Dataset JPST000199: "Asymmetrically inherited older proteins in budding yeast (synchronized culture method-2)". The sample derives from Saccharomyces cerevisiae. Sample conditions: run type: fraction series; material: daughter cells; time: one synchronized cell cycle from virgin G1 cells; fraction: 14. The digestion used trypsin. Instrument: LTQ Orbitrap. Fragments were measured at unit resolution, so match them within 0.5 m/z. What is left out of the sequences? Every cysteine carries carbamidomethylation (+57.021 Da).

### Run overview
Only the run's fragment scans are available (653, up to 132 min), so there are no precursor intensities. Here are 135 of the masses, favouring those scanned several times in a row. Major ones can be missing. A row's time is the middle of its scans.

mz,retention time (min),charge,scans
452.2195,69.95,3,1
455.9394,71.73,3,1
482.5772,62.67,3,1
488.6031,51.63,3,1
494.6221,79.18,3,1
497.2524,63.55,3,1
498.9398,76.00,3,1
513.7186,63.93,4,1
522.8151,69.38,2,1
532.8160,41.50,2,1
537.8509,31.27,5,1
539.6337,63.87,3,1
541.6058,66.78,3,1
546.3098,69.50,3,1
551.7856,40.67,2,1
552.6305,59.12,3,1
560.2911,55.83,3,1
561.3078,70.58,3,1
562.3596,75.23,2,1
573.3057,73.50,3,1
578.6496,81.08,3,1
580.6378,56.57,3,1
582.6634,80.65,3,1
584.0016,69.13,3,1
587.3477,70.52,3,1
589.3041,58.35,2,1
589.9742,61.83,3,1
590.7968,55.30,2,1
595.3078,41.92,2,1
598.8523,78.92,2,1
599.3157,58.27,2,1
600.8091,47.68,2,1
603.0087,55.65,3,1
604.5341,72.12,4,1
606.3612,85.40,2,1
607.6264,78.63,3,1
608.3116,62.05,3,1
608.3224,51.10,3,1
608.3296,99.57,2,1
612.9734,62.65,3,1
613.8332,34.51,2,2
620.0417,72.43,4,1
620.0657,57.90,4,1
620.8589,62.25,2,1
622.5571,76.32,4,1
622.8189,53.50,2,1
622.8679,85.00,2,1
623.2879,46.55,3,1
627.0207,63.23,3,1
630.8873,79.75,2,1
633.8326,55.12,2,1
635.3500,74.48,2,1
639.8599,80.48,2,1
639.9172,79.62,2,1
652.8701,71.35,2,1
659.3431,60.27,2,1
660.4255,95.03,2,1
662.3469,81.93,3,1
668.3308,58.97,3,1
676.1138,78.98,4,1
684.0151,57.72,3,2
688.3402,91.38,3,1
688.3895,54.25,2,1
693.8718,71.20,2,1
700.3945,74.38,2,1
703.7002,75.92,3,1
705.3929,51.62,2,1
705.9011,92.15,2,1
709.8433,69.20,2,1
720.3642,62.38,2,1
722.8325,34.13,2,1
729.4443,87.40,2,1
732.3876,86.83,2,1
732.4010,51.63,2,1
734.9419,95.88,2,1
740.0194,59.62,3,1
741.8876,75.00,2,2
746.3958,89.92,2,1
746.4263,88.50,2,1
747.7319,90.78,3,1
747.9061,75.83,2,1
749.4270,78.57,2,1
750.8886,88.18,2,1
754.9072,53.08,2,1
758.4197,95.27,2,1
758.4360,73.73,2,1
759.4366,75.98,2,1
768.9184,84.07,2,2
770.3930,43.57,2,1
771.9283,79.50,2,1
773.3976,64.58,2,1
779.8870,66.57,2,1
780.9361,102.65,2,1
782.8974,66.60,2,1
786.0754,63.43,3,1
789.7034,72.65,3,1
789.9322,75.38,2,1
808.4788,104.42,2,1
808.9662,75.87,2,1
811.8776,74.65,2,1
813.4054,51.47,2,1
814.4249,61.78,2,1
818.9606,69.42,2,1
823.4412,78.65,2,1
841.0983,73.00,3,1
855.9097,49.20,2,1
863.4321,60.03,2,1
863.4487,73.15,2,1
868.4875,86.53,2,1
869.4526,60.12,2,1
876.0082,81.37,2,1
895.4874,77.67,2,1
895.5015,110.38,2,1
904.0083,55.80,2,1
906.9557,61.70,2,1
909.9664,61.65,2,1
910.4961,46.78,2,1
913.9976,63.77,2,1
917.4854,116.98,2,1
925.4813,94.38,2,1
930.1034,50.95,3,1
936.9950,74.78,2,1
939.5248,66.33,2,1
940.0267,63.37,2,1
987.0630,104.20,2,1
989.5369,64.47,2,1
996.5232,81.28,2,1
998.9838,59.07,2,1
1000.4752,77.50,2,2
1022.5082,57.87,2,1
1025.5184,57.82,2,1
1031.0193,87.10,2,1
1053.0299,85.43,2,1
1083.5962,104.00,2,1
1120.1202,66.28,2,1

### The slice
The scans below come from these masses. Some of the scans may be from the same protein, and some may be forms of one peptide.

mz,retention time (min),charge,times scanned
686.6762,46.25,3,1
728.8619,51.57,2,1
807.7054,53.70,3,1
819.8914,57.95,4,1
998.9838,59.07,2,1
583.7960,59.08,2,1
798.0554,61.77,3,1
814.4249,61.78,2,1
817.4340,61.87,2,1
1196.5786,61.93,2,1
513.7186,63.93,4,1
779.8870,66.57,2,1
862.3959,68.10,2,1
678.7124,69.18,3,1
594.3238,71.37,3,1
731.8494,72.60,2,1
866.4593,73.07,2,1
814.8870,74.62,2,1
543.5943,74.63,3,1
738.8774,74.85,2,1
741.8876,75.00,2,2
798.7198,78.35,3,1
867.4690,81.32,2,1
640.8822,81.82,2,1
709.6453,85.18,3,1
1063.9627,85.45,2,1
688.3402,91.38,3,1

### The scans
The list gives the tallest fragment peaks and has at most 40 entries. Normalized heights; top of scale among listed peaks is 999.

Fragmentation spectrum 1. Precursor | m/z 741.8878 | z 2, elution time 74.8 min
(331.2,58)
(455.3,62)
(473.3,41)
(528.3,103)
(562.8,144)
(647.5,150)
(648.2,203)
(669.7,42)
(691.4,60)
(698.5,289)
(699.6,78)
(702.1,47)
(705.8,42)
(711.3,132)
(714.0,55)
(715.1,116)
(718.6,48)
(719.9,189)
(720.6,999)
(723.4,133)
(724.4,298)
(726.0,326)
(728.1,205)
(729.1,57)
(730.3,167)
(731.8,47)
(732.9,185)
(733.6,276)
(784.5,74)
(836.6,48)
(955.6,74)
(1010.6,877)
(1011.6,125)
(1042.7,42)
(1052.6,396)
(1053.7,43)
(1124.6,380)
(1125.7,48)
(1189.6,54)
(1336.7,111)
Fragment assignments: 1010.6 (y8), 1124.6 (y9), 648.2 (y11^2), 732.9 (precursor-H2O^2), 647.5 (y5), 562.8 (y9^2), 1011.6 (y8 iso1), 784.5 (y6), 455.3 (b5-H2O), 691.4 (y12^2), 331.2 (a4), 1125.7 (y9 iso1), 836.6 (b8), 473.3 (b5)
Candidate peptides:
- TSGINPEHLSFFK[Label:13C(6)] | 99%

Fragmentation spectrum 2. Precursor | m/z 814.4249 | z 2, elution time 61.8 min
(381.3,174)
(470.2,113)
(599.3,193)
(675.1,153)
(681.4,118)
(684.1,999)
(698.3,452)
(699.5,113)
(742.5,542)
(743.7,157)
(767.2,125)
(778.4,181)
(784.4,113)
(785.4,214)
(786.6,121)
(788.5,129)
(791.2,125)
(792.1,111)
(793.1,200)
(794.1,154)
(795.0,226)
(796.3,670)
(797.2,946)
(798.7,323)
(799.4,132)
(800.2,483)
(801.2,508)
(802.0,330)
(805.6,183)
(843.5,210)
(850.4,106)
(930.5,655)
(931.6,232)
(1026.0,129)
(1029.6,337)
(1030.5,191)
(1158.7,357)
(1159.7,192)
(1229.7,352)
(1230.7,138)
Fragment assignments: 684.1 (y13^2), 930.5 (y9), 742.5 (y7), 698.3 (b6), 1158.7 (y11), 1229.7 (y12), 1029.6 (y10), 931.6 (y9 iso1), 785.4 (b7), 843.5 (y8), 599.3 (b5), 1159.7 (y11 iso1), 1030.5 (y10 iso1), 805.6 (precursor-H2O^2), 381.3 (b3-H2O), 743.7 (y7 iso1), 1230.7 (y12 iso1), 786.6 (b7 iso1), 681.4 (b6-NH3), 470.2 (b4)
Candidate peptides:
- NFHAEVSTPQVLSAK | 99%

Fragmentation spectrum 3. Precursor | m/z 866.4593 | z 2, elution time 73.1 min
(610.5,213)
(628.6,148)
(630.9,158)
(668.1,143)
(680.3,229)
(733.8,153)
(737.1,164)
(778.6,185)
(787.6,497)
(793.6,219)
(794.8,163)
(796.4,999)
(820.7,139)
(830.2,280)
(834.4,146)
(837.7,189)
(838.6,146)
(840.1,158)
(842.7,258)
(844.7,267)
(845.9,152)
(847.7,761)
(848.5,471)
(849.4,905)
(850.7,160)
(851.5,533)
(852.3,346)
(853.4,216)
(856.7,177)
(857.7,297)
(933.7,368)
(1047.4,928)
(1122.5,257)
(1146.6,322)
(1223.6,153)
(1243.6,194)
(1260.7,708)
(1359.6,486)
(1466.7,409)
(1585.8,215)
Fragment assignments: 796.4 (y6), 1047.4 (y8), 1260.7 (y10), 787.6 (y13^2), 1359.6 (y11), 1466.7 (b13), 933.7 (y7), 1146.6 (y9), 857.7 (precursor-H2O^2), 1122.5 (b10), 680.3 (y11^2), 610.5 (y5), 1243.6 (y10-NH3), 737.1 (y12^2), 630.9 (y10^2), 1223.6 (b11), 733.8 (b13^2)
Candidate peptides:
- SATIVNVNHWTNELK[Label:13C(6)] | 99%

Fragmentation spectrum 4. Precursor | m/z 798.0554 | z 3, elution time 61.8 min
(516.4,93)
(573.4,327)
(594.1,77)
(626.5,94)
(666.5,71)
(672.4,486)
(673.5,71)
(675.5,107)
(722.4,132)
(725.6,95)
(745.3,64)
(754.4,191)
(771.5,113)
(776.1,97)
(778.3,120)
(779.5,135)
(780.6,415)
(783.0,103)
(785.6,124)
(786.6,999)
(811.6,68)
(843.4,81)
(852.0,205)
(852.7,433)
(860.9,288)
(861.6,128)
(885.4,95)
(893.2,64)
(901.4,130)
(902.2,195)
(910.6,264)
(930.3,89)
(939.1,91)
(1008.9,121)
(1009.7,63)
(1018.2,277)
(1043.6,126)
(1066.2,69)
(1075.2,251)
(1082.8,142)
Fragment assignments: 672.4 (y7), 573.4 (y6), 860.9 (b16^2), 1018.2 (b20^2), 910.6 (b17^2), 1075.2 (b21^2), 852.0 (b16-H2O^2), 754.4 (b14^2 or y8-NH3), 1043.6 (y11), 771.5 (y8), 675.5 (b12^2), 776.1 (y15^2), 885.4 (y9), 516.4 (y5), 939.1 (b18^2), 594.1 (b11^2), 666.5 (b12-H2O^2), 673.5 (y7 iso1), 1066.2 (b21-H2O^2), 811.6 (b15^2), 745.3 (b14-H2O^2)
Candidate peptides:
- QGTFHASISQEYGTNVVGGTNPK | 90%

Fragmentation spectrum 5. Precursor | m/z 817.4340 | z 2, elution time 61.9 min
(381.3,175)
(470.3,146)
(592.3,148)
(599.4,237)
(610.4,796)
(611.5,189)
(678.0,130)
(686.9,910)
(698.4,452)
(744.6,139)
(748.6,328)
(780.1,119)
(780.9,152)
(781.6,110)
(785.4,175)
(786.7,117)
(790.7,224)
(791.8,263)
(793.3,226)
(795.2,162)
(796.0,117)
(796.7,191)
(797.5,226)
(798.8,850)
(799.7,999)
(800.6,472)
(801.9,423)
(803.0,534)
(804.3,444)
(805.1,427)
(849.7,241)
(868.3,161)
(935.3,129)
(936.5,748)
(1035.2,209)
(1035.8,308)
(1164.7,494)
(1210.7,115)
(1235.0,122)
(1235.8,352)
Against scan 2, the neutral mass is about 6.02 Da heavier. The peaks in common include scan 2's b4, b5, b6 and b7. Moved by the same mass: scan 2's y7 to 748.6, y8 to 849.7, y9 to 936.5, y10 to 1035.8, y11 to 1164.7.
Fragment assignments: 686.9 (y13^2), 936.5 (y9), 1164.7 (y11), 698.4 (b6), 1235.8 (y12), 748.6 (y7), 1035.8 (y10), 849.7 (y8), 599.4 (b5), 785.4 (b7), 381.3 (b3-H2O), 470.3 (b4), 1210.7 (b11)
Candidate peptides:
- NFHAEVSTPQVLSAK[Label:13C(6)] | 99%

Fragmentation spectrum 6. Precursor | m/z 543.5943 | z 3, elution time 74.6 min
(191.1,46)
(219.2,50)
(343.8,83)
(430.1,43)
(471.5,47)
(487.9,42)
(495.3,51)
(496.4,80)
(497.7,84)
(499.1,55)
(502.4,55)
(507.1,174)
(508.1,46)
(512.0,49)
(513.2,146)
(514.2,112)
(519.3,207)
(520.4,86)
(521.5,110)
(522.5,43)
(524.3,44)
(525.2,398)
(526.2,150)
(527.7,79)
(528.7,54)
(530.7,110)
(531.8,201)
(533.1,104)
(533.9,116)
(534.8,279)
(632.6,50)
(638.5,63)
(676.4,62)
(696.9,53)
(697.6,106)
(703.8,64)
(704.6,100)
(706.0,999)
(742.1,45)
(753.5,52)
Fragment assignments: 706.0 (y11^2), 525.2 (y4), 526.2 (y4 iso1), 496.4 (b8^2), 638.5 (y5), 753.5 (y6), 219.2 (b2), 632.6 (y10^2), 191.1 (a2)
Candidate peptides:
- SMFHQMNDLQIMK[Label:13C(6)] | 60%

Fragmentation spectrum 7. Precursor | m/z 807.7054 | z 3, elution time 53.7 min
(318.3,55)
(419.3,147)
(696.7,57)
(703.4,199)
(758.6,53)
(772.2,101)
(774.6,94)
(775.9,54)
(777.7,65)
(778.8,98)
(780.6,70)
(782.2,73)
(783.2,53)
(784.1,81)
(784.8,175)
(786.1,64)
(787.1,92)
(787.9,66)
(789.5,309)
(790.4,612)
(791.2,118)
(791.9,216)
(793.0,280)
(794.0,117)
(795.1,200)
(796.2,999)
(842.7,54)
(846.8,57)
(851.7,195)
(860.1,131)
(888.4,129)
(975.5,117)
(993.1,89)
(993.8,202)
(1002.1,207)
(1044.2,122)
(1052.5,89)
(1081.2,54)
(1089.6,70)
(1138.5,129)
Fragment assignments: 796.2 (b7), 1002.1 (b19^2), 703.4 (y7), 419.3 (y4), 860.1 (b16^2), 888.4 (y9 or b17^2), 975.5 (y10), 774.6 (y8), 993.1 (b19-H2O^2), 1052.5 (b20^2), 1089.6 (y11), 696.7 (y14^2), 318.3 (y3), 1081.2 (b21^2)
Candidate peptides:
- QHNSIDTSFNSTNSNAGNITGNK | 90%

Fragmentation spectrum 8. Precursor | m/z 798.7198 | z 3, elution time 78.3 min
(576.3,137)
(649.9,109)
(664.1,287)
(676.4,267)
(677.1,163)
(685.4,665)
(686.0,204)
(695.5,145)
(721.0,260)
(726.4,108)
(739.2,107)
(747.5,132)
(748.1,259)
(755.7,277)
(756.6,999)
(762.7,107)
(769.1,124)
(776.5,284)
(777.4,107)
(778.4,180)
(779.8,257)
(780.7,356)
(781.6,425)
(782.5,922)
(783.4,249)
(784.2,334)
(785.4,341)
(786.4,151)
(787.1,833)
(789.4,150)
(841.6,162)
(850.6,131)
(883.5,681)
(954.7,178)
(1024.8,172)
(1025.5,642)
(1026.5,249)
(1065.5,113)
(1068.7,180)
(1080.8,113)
Fragment assignments: 756.6 (b14^2), 782.5 (y7), 883.5 (y8), 685.4 (y13^2), 1025.5 (b9), 664.1 (b12^2), 721.0 (b13^2 or y20^3), 783.4 (y7 iso1), 1026.5 (b9 iso1), 1068.7 (y10), 954.7 (y9), 841.6 (b16-H2O^2), 695.5 (y6), 747.5 (b14-H2O^2), 850.6 (b16^2), 1080.8 (y20^2)
Candidate peptides:
- FSGGQTHFYPGFNATSLNDVTK[Label:13C(6)] | 90%

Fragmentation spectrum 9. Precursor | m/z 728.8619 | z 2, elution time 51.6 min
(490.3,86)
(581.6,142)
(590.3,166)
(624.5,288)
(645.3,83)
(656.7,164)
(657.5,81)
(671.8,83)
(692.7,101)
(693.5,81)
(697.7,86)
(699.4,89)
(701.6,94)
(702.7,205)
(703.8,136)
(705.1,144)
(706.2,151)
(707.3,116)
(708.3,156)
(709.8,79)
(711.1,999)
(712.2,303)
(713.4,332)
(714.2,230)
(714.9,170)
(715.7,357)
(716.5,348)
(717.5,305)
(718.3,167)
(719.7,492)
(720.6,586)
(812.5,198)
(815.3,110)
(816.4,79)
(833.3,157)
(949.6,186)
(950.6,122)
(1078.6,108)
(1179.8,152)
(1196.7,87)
Fragment assignments: 719.7 (precursor-H2O^2), 624.5 (y5), 812.5 (y7), 949.6 (y8), 833.3 (b7), 1179.8 (y10), 950.6 (y8 iso1), 815.3 (b7-H2O), 1078.6 (y9), 490.3 (b4-H2O), 645.3 (b5)
Candidate peptides:
- NYTEHSTPFLNK[Label:13C(6)] | 99%

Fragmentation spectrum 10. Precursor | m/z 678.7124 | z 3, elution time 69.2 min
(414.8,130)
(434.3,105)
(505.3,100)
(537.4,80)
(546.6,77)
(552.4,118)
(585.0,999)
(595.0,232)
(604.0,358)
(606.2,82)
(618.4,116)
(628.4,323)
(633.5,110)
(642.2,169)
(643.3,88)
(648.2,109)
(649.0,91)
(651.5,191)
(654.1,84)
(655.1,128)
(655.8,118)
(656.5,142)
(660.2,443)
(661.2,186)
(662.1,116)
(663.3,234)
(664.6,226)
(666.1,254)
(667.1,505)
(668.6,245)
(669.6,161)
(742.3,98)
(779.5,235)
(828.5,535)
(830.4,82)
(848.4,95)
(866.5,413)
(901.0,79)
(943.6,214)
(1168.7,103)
Fragment assignments: 585.0 (y11^2), 828.5 (y8), 866.5 (b8), 604.0 (b11^2), 628.4 (y12^2), 779.5 (b7), 595.0 (b11-H2O^2), 943.6 (y9), 651.5 (b6), 414.8 (y8^2), 552.4 (b5), 618.4 (y6), 434.3 (y4), 1168.7 (y11), 505.3 (y5), 742.3 (y14^2), 537.4 (b10-H2O^2), 901.0 (b17^2), 546.6 (b10^2)
Candidate peptides:
- TTHVIVQSPQDPIIATVSK | 99%

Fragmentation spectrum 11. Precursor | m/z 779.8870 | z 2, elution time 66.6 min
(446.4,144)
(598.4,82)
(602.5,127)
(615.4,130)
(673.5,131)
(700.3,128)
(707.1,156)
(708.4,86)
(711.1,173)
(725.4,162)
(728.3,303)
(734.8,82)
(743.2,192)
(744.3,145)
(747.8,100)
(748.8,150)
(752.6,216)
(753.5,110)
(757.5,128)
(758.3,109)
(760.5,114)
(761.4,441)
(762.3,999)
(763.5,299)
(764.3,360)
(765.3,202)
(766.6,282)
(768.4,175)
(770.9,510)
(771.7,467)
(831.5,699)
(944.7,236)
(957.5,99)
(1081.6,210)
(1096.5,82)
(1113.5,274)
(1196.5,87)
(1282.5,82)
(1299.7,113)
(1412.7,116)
Fragment assignments: 831.5 (y8), 770.9 (precursor-H2O^2), 728.3 (b6), 1113.5 (b11), 944.7 (y9), 1081.6 (y10), 707.1 (b13^2), 446.4 (y3), 673.5 (y6), 615.4 (b5), 700.3 (a6 or y13^2), 602.5 (y5), 1412.7 (b13), 1299.7 (b12), 957.5 (b9), 1196.5 (y11)
Candidate peptides:
- CTTDHISAAGVWLK | 99%

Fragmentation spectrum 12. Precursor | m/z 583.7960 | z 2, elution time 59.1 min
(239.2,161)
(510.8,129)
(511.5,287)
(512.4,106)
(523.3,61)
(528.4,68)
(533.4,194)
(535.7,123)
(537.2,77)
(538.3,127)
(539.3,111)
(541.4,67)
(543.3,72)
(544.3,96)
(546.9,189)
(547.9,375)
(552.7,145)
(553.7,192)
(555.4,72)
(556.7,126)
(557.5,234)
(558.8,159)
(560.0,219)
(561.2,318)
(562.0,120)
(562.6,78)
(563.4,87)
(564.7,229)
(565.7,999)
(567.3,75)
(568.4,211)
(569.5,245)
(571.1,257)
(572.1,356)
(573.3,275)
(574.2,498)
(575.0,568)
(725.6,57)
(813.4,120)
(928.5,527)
Fragment assignments: 575.0 (precursor-H2O^2), 928.5 (y8), 533.4 (y9^2), 239.2 (b2), 510.8 (b9^2), 813.4 (y7), 528.4 (y4)
Candidate peptides:
- THDTALFFSK | 98%

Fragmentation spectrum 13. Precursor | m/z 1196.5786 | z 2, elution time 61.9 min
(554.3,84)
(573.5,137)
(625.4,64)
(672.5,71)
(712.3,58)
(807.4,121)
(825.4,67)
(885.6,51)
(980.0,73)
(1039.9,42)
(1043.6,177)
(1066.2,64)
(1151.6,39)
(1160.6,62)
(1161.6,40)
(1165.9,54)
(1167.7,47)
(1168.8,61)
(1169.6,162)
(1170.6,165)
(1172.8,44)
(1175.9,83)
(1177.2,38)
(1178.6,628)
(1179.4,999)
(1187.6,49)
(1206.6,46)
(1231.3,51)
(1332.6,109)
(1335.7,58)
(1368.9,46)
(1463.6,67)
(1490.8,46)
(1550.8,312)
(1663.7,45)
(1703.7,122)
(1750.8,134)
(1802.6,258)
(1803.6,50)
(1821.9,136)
The same neutral mass as scan 4, at another charge and at about the same time. The peaks in common include that scan's y6, y7, y9 and y11.
Fragment assignments: 1550.8 (y15), 1043.6 (y11), 1169.6 (b11-NH3), 573.5 (y6), 1821.9 (y18), 1750.8 (y17), 1703.7 (b16-NH3), 1332.6 (b12-NH3), 554.3 (b5-NH3), 980.0 (y19^2), 672.5 (y7), 1463.6 (y14), 825.4 (b8-NH3), 625.4 (b6-NH3), 1168.8 (b11-H2O), 712.3 (b7-NH3), 1335.7 (y13), 885.6 (y9), 1187.6 (precursor-H2O^2), 1206.6 (y12), 1490.8 (b14-NH3), 1663.7 (y16)
Candidate peptides:
- QGTFHASISQEYGTNVVGGTNPK | 99%

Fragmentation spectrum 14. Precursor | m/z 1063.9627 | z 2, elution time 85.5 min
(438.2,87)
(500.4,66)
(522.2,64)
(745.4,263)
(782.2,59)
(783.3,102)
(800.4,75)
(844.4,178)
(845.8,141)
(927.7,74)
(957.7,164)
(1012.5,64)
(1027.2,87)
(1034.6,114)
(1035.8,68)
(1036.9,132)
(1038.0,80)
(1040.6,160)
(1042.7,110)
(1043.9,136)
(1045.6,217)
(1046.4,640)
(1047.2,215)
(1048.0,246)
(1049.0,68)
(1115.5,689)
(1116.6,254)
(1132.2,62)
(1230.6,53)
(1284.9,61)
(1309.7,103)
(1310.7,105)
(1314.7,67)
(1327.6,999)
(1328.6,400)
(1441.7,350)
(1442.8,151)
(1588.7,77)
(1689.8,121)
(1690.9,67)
Fragment assignments: 1327.6 (y12), 1115.5 (y10), 1328.6 (y12 iso1), 1441.7 (y13), 745.4 (y6), 1116.6 (y10 iso1), 844.4 (y7), 1040.6 (y9-H2O), 1442.8 (y13 iso1), 845.8 (y15^2), 1689.8 (y15), 1309.7 (y12-H2O), 783.3 (b6-NH3), 438.2 (b3), 1588.7 (y14), 800.4 (b6), 1690.9 (y15 iso1), 500.4 (y4), 1012.5 (b8), 522.2 (b4-NH3), 782.2 (b6-H2O), 1230.6 (y11)
Candidate peptides:
- NCYTFNPDGTIVNMMGHR | 99%

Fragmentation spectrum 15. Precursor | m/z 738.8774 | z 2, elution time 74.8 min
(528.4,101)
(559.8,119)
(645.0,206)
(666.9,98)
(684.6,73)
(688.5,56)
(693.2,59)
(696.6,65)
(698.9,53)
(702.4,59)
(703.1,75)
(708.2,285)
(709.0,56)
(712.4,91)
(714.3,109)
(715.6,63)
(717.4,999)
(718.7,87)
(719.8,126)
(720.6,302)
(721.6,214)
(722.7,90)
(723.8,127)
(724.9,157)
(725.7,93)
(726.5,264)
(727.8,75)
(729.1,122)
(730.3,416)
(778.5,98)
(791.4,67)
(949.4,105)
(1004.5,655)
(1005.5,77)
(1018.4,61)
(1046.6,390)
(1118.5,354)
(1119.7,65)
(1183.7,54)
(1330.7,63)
Relative to scan 1, this peptide measures about 6.02 Da lighter. Shifted by that mass, divided by the ion's charge: scan 1's y6 to 778.5, y8 to 1004.5, y9 to 1118.5, y9^2 to 559.8, y11^2 to 645.0.
Fragment assignments: 1004.5 (y8), 730.3 (precursor-H2O^2), 1118.5 (y9), 645.0 (y11^2), 559.8 (y9^2), 949.4 (b9), 528.4 (y4), 778.5 (y6), 1005.5 (y8 iso1), 1119.7 (y9 iso1), 1330.7 (b12), 1018.4 (b10-H2O), 688.5 (y12^2), 1183.7 (b11)
Candidate peptides:
- TSGINPEHLSFFK | 99%

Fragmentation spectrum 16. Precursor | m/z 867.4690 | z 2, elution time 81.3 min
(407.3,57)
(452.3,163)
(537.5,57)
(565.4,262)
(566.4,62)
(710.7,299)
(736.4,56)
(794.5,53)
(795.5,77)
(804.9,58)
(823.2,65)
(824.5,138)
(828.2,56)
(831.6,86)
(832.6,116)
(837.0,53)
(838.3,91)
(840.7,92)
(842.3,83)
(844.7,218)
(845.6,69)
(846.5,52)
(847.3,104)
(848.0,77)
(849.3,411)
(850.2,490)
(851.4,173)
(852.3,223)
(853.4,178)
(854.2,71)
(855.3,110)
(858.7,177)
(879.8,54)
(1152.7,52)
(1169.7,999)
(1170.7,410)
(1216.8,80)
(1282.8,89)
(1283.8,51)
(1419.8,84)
Fragment assignments: 1169.7 (y10), 1170.7 (y10 iso1), 710.7 (y12^2), 565.4 (b4), 858.7 (precursor-H2O^2), 452.3 (b3), 1282.8 (y11), 1419.8 (y12), 1216.8 (b10), 566.4 (b4 iso1), 794.5 (b13^2), 1152.7 (y10-NH3), 1283.8 (y11 iso1)
Candidate peptides:
- WQHIPLSQLIEQNK | 90%

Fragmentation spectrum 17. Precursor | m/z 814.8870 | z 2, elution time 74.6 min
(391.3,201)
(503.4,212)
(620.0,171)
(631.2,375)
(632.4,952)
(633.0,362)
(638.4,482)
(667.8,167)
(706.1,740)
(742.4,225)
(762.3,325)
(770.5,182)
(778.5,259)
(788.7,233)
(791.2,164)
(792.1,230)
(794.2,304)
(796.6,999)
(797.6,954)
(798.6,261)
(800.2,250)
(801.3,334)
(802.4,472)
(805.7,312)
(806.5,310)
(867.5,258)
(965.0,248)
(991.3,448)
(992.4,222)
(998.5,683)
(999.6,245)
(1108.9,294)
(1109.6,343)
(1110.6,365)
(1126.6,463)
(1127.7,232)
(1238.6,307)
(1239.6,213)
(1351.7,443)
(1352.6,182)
Fragment assignments: 632.4 (y10^2), 706.1 (y11^2), 998.5 (y8), 638.4 (y5), 1126.6 (y9), 991.3 (b8), 631.2 (b5), 762.3 (b6), 805.7 (precursor-H2O^2), 867.5 (y7), 999.6 (y8 iso1), 1127.7 (y9 iso1), 992.4 (b8 iso1), 503.4 (b4)
Candidate peptides:
- SMFHQMNDLQIMK[Label:13C(6)] | 99%

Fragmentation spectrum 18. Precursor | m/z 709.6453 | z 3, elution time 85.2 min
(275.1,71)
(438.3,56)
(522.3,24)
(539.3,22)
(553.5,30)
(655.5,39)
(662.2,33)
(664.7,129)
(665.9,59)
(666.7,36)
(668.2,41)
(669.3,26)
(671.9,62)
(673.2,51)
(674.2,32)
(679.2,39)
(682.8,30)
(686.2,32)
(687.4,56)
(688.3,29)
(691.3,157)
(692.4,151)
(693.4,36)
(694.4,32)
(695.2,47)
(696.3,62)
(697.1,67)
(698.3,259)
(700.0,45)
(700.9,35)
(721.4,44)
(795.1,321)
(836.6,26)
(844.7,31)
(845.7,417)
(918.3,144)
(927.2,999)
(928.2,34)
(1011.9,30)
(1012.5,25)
Same neutral mass as scan 14, at another charge and at about the same time. The peaks in common include that scan's b3, b8 and y15^2.
Fragment assignments: 927.2 (y16^2), 845.7 (y15^2), 795.1 (y14^2), 918.3 (y16-H2O^2 or y16-NH3^2), 664.7 (y12^2), 275.1 (b2), 438.3 (b3), 721.4 (y13^2), 668.2 (b5-H2O), 686.2 (b5), 1012.5 (b8), 539.3 (b4)
Candidate peptides:
- NCYTFNPDGTIVNMMGHR | 90%

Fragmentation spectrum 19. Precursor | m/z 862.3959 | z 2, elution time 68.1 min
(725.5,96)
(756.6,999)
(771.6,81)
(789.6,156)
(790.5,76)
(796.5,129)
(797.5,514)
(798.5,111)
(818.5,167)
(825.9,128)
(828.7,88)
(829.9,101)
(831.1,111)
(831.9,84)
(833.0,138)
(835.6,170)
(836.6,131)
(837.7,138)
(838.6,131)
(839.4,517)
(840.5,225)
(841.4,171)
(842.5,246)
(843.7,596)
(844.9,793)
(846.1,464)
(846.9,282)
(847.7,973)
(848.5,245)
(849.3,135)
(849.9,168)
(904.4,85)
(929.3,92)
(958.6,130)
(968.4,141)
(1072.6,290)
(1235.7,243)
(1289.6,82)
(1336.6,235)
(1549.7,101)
Fragment assignments: 756.6 (y6), 1072.6 (y9), 1235.7 (y10), 1336.6 (y11), 968.4 (b8), 958.6 (y8), 1549.7 (b13), 725.5 (y12^2), 1289.6 (b11)
Candidate peptides:
- NCLTYNSDPSHFLR | 99%

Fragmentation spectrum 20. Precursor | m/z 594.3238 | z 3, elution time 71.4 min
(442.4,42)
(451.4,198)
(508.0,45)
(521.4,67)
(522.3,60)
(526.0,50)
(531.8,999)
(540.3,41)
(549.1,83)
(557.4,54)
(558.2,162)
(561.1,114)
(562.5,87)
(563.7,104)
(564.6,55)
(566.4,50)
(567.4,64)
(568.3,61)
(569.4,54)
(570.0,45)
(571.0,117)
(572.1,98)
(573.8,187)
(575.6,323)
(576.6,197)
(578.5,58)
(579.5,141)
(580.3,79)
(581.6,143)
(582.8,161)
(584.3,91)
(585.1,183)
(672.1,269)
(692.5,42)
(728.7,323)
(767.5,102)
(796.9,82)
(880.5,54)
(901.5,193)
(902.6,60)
Fragment assignments: 531.8 (y13^3), 728.7 (y12^2), 672.1 (y11^2), 451.4 (y7^2), 901.5 (y7), 561.1 (y4), 767.5 (b7), 796.9 (y13^2), 902.6 (y7 iso1), 880.5 (b8)
Candidate peptides:
- TSHLSLQIPDKEVWK | 99%

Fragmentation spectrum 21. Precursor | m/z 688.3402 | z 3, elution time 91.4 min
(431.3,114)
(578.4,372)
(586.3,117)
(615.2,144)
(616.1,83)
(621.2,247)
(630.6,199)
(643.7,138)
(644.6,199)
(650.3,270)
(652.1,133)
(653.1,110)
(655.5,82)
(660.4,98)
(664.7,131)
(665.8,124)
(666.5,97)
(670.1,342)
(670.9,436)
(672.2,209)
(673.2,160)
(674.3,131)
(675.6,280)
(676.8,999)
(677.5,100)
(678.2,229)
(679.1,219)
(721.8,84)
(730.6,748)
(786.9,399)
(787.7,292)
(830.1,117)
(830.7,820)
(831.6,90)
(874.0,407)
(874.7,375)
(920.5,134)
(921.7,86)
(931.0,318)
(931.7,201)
Fragment assignments: 830.7 (y14^2), 730.6 (y12^2), 786.9 (y13^2), 578.4 (y4), 931.0 (y16^2), 630.6 (y10^2), 920.5 (y7), 586.3 (b6-H2O), 431.3 (y3), 921.7 (y7 iso1)
Candidate peptides:
- DSNSSIVTHAMNDIFLHR[Label:13C(6)] | 99%

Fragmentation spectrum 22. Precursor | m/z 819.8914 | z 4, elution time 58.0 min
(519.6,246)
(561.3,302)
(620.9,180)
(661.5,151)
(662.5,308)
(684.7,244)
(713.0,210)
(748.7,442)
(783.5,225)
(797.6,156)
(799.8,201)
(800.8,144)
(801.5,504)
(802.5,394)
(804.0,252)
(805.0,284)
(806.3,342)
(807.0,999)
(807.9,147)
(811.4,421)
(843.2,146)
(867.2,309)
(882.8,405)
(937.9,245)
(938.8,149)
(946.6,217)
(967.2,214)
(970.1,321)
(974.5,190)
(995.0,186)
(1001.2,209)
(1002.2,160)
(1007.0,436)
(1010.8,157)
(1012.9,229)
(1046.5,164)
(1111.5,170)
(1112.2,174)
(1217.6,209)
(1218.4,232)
Fragment assignments: 882.8 (y16^2), 970.1 (y26^3), 946.6 (y17^2), 1217.6 (y22^2), 974.5 (y8), 1111.5 (y20^2), 1046.5 (y19^2), 1010.8 (y18^2), 661.5 (y5)
Candidate peptides:
- QLQAQHHPDMAQQGSEQSSTLNQAYHTLK | 90%

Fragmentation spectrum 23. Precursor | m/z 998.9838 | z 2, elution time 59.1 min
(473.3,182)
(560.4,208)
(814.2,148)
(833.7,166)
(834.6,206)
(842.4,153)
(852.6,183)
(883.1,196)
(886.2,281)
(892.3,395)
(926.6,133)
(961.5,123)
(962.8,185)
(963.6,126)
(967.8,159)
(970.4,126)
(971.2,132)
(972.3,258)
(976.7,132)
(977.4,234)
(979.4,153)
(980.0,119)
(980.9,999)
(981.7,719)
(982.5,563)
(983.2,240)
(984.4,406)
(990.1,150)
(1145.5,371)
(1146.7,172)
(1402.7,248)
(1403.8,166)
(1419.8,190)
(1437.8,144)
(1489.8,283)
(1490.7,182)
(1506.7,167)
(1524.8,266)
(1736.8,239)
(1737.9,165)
Fragment assignments: 982.5 (y9), 892.3 (y17^2), 1145.5 (y10), 1489.8 (y14), 1524.8 (b15), 1402.7 (y13), 1736.8 (b17), 560.4 (y5), 834.6 (b9-H2O), 883.1 (y17-H2O^2), 1419.8 (b14-H2O), 852.6 (b9), 1490.7 (y14 iso1), 473.3 (y4), 1146.7 (y10 iso1), 1506.7 (b15-H2O), 1403.8 (y13 iso1), 1737.9 (b17 iso1), 842.4 (y16^2), 990.1 (precursor-H2O^2), 814.2 (y15^2), 1437.8 (b14)
Candidate peptides:
- TLVGHSGTVYSTSFSPDNK | 99%

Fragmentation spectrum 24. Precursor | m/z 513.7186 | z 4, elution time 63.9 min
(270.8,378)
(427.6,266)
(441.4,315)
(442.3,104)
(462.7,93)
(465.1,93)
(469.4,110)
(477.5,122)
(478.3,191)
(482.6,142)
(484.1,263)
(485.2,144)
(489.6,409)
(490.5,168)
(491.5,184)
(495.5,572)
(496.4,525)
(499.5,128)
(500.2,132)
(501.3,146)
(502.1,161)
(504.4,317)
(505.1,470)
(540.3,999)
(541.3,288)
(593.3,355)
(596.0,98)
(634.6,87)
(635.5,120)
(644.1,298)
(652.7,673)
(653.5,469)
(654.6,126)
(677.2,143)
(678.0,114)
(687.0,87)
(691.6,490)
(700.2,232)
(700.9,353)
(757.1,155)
Fragment assignments: 540.3 (y4), 270.8 (y4^2), 593.3 (y14^3), 644.1 (b10^2), 541.3 (y4 iso1), 700.2 (b11^2), 757.1 (b12^2)
Candidate peptides:
- DCCDYQHGYSIIPMHR | 90%

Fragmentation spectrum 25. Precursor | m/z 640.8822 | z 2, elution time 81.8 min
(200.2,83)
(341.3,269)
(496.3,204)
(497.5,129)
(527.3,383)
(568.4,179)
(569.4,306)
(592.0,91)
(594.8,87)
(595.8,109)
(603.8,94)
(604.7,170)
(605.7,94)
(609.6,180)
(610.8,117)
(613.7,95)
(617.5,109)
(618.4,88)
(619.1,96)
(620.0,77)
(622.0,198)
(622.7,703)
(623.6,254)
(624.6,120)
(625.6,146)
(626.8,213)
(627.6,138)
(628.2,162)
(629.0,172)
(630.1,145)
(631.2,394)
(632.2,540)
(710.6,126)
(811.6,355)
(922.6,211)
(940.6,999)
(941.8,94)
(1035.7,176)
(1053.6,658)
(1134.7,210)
Fragment assignments: 940.6 (y8), 1053.6 (y9), 632.2 (precursor-H2O^2), 527.3 (y9^2), 811.6 (y7), 341.3 (b3 or y3-H2O), 922.6 (b8 or y8-H2O), 1134.7 (b10), 496.3 (y4), 1035.7 (b9), 710.6 (y6), 941.8 (y8 iso1), 200.2 (a2)
Candidate peptides:
- NLIETTIHLVK | 99%

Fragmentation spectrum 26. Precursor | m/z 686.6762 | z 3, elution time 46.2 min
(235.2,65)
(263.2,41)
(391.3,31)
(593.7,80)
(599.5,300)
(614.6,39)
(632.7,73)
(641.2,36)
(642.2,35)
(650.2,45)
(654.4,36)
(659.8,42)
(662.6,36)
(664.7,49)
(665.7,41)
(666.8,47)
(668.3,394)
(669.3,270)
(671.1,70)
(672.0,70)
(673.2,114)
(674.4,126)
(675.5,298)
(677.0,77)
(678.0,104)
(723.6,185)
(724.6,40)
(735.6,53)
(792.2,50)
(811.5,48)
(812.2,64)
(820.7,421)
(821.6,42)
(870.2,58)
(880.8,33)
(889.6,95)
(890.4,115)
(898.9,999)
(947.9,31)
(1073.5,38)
Fragment assignments: 898.9 (y16^2), 820.7 (y14^2), 668.3 (b12^2), 599.5 (y16^3), 723.6 (y6), 678.0 (y11^2), 889.6 (y16-H2O^2), 593.7 (y16-NH3^3 or y16-H2O^3), 235.2 (a2), 870.2 (y15^2), 735.6 (y12^2), 792.2 (y13^2), 811.5 (y14-H2O^2), 263.2 (b2), 724.6 (y6 iso1)
Candidate peptides:
- YVGVGLDHQNHDPQLHTK | 90%

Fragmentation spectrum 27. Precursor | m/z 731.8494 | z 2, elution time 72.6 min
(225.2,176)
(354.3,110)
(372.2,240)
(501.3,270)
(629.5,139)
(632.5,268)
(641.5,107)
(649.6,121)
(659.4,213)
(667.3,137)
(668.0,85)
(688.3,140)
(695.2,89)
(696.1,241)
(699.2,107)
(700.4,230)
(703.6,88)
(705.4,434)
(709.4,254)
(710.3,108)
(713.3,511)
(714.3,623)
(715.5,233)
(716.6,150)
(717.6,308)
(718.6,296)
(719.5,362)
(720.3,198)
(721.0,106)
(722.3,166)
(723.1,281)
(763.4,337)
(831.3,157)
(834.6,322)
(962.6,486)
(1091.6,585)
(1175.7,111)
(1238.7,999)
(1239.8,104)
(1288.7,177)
Fragment assignments: 1238.7 (y10), 1091.6 (y9), 962.6 (y8), 763.4 (y6), 834.6 (y7), 723.1 (precursor-H2O^2), 501.3 (b4 or y4), 632.5 (y5), 372.2 (b3), 700.4 (b6), 1288.7 (b11), 225.2 (b2), 688.3 (y11^2), 629.5 (b5), 1175.7 (b10), 354.3 (b3-H2O), 1239.8 (y10 iso1)
Candidate peptides:
- SHFEQAMMNVIR | 99%

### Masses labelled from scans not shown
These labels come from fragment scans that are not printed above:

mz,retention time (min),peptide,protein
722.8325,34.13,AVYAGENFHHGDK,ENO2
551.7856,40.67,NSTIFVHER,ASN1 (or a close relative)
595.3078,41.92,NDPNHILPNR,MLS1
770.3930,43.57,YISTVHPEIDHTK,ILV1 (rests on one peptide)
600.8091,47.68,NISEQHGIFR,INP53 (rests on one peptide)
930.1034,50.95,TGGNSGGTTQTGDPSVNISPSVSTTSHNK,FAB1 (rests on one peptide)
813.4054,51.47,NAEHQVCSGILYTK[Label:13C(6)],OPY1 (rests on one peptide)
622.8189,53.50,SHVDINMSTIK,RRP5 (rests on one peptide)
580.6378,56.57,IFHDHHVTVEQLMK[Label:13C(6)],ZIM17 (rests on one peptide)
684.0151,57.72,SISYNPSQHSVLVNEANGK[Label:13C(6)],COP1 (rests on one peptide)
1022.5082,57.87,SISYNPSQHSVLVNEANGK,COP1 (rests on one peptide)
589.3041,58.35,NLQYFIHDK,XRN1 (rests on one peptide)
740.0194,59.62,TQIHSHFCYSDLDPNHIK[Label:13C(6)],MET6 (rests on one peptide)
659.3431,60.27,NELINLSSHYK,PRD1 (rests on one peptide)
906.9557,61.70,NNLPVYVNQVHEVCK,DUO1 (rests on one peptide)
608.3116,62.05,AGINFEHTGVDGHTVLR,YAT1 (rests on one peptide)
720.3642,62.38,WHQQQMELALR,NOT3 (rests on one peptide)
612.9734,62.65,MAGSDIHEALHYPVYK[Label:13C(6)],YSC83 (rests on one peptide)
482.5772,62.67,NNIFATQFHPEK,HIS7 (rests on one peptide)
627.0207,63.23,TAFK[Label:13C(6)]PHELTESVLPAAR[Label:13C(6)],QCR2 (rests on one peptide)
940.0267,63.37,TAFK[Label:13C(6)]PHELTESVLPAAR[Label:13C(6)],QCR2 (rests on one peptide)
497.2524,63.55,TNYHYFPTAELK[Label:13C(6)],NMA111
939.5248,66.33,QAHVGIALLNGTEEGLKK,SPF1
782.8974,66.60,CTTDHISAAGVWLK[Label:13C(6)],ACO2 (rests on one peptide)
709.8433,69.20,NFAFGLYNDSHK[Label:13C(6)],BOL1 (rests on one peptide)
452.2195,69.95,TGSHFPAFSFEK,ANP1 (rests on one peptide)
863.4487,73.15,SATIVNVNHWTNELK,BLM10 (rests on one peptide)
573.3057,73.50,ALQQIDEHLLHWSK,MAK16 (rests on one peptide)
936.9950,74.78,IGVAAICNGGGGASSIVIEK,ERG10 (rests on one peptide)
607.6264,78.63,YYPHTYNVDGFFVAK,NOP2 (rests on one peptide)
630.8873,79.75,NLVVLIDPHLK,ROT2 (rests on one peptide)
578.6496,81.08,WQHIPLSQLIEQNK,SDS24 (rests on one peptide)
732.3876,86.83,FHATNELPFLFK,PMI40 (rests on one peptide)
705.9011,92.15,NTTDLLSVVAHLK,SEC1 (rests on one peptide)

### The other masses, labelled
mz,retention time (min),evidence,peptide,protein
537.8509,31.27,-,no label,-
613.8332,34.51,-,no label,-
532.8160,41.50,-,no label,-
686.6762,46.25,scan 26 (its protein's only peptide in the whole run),YVGVGLDHQNHDPQLHTK,REB1 (rests on one peptide)
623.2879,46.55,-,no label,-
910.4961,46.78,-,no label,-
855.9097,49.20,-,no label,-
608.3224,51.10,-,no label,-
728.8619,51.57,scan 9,NYTEHSTPFLNK[Label:13C(6)],SPT7
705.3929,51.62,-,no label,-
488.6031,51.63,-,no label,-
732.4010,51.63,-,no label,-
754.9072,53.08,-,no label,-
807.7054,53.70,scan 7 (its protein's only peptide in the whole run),QHNSIDTSFNSTNSNAGNITGNK,VHS3 (rests on one peptide)
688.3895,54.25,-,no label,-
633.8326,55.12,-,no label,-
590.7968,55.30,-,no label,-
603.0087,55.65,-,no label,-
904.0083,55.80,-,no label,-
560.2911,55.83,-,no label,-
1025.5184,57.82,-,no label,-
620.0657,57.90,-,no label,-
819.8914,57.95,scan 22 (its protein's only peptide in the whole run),QLQAQHHPDMAQQGSEQSSTLNQAYHTLK,JAC1 (rests on one peptide)
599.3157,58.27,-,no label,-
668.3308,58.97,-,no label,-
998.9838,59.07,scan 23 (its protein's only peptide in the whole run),TLVGHSGTVYSTSFSPDNK,TAF5 (rests on one peptide)
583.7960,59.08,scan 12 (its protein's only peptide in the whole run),THDTALFFSK,YLR345W (rests on one peptide)
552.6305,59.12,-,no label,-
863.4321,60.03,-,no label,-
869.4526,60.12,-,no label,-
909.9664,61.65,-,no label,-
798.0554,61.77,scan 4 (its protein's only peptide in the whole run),QGTFHASISQEYGTNVVGGTNPK,LSC1 (rests on one peptide)
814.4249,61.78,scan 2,NFHAEVSTPQVLSAK,LYS20
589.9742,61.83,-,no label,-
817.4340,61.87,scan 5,NFHAEVSTPQVLSAK[Label:13C(6)],LYS20
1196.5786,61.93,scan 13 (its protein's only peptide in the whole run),QGTFHASISQEYGTNVVGGTNPK,LSC1 (rests on one peptide)
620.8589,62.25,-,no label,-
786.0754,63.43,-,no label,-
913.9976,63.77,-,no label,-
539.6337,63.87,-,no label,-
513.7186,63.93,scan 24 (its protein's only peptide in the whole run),DCCDYQHGYSIIPMHR,NRD1 (rests on one peptide)
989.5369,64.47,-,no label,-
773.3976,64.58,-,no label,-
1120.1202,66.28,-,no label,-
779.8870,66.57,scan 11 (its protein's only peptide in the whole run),CTTDHISAAGVWLK,ACO2 (rests on one peptide)
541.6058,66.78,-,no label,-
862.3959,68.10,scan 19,NCLTYNSDPSHFLR,SPT7
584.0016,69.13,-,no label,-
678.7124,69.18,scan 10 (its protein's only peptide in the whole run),TTHVIVQSPQDPIIATVSK,RTT107 (rests on one peptide)
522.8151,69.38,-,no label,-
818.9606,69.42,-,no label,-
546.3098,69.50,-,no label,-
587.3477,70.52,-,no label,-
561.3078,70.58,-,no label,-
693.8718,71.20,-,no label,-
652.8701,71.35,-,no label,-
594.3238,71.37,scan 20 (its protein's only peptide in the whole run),TSHLSLQIPDKEVWK,CWH41 (rests on one peptide)
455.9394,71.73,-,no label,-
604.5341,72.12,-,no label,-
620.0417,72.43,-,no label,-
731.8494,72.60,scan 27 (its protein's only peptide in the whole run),SHFEQAMMNVIR,TRM44 (rests on one peptide)
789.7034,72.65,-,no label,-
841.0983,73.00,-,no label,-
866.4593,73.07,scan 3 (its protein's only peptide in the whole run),SATIVNVNHWTNELK[Label:13C(6)],BLM10 (rests on one peptide)
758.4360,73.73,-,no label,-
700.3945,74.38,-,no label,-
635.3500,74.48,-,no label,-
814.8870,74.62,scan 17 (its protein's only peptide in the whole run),SMFHQMNDLQIMK[Label:13C(6)],IDS2 (rests on one peptide)
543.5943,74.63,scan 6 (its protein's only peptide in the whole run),SMFHQMNDLQIMK[Label:13C(6)] (uncertain),"IDS2, if the peptide is right (rests on one peptide)"
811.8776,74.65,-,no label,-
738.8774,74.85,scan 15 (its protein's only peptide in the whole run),TSGINPEHLSFFK,TOM1 (rests on one peptide)
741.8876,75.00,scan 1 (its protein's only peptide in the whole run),TSGINPEHLSFFK[Label:13C(6)],TOM1 (rests on one peptide)
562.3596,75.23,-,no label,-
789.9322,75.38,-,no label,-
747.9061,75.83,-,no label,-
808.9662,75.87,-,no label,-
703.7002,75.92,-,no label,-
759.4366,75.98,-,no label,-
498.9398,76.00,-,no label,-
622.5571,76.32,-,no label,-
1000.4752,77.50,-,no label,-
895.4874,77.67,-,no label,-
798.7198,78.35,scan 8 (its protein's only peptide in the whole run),FSGGQTHFYPGFNATSLNDVTK[Label:13C(6)],SFB2 (rests on one peptide)
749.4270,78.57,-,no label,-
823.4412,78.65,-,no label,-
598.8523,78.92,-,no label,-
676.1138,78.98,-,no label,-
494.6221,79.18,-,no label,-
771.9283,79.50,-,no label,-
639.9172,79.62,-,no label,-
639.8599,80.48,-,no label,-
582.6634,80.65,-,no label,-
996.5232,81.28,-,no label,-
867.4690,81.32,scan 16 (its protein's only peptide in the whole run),WQHIPLSQLIEQNK,SDS24 (rests on one peptide)
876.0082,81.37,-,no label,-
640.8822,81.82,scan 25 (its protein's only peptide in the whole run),NLIETTIHLVK,OCA5 (rests on one peptide)
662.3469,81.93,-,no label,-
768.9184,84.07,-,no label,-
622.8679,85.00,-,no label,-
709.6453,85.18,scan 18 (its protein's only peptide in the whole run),NCYTFNPDGTIVNMMGHR,BDF1 (rests on one peptide)
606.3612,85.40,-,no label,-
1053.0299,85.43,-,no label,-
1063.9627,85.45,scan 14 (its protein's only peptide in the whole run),NCYTFNPDGTIVNMMGHR,BDF1 (rests on one peptide)
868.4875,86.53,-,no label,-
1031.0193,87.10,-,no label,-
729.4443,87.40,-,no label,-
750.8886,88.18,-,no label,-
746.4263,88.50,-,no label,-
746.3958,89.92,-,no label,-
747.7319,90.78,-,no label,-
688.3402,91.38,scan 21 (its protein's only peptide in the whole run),DSNSSIVTHAMNDIFLHR[Label:13C(6)],POS5 (rests on one peptide)
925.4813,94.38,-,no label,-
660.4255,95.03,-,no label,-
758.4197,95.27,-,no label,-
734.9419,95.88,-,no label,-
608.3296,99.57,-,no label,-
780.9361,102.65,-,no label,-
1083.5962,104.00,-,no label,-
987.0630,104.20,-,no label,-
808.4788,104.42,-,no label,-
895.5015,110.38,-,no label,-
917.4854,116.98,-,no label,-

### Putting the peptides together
- Scans 9 and 19: 2 peptides of SAGA complex subunit SPT7 (SPT7, P35177). These scans cover residues 458-469 and 516-529 of its 1332 residues.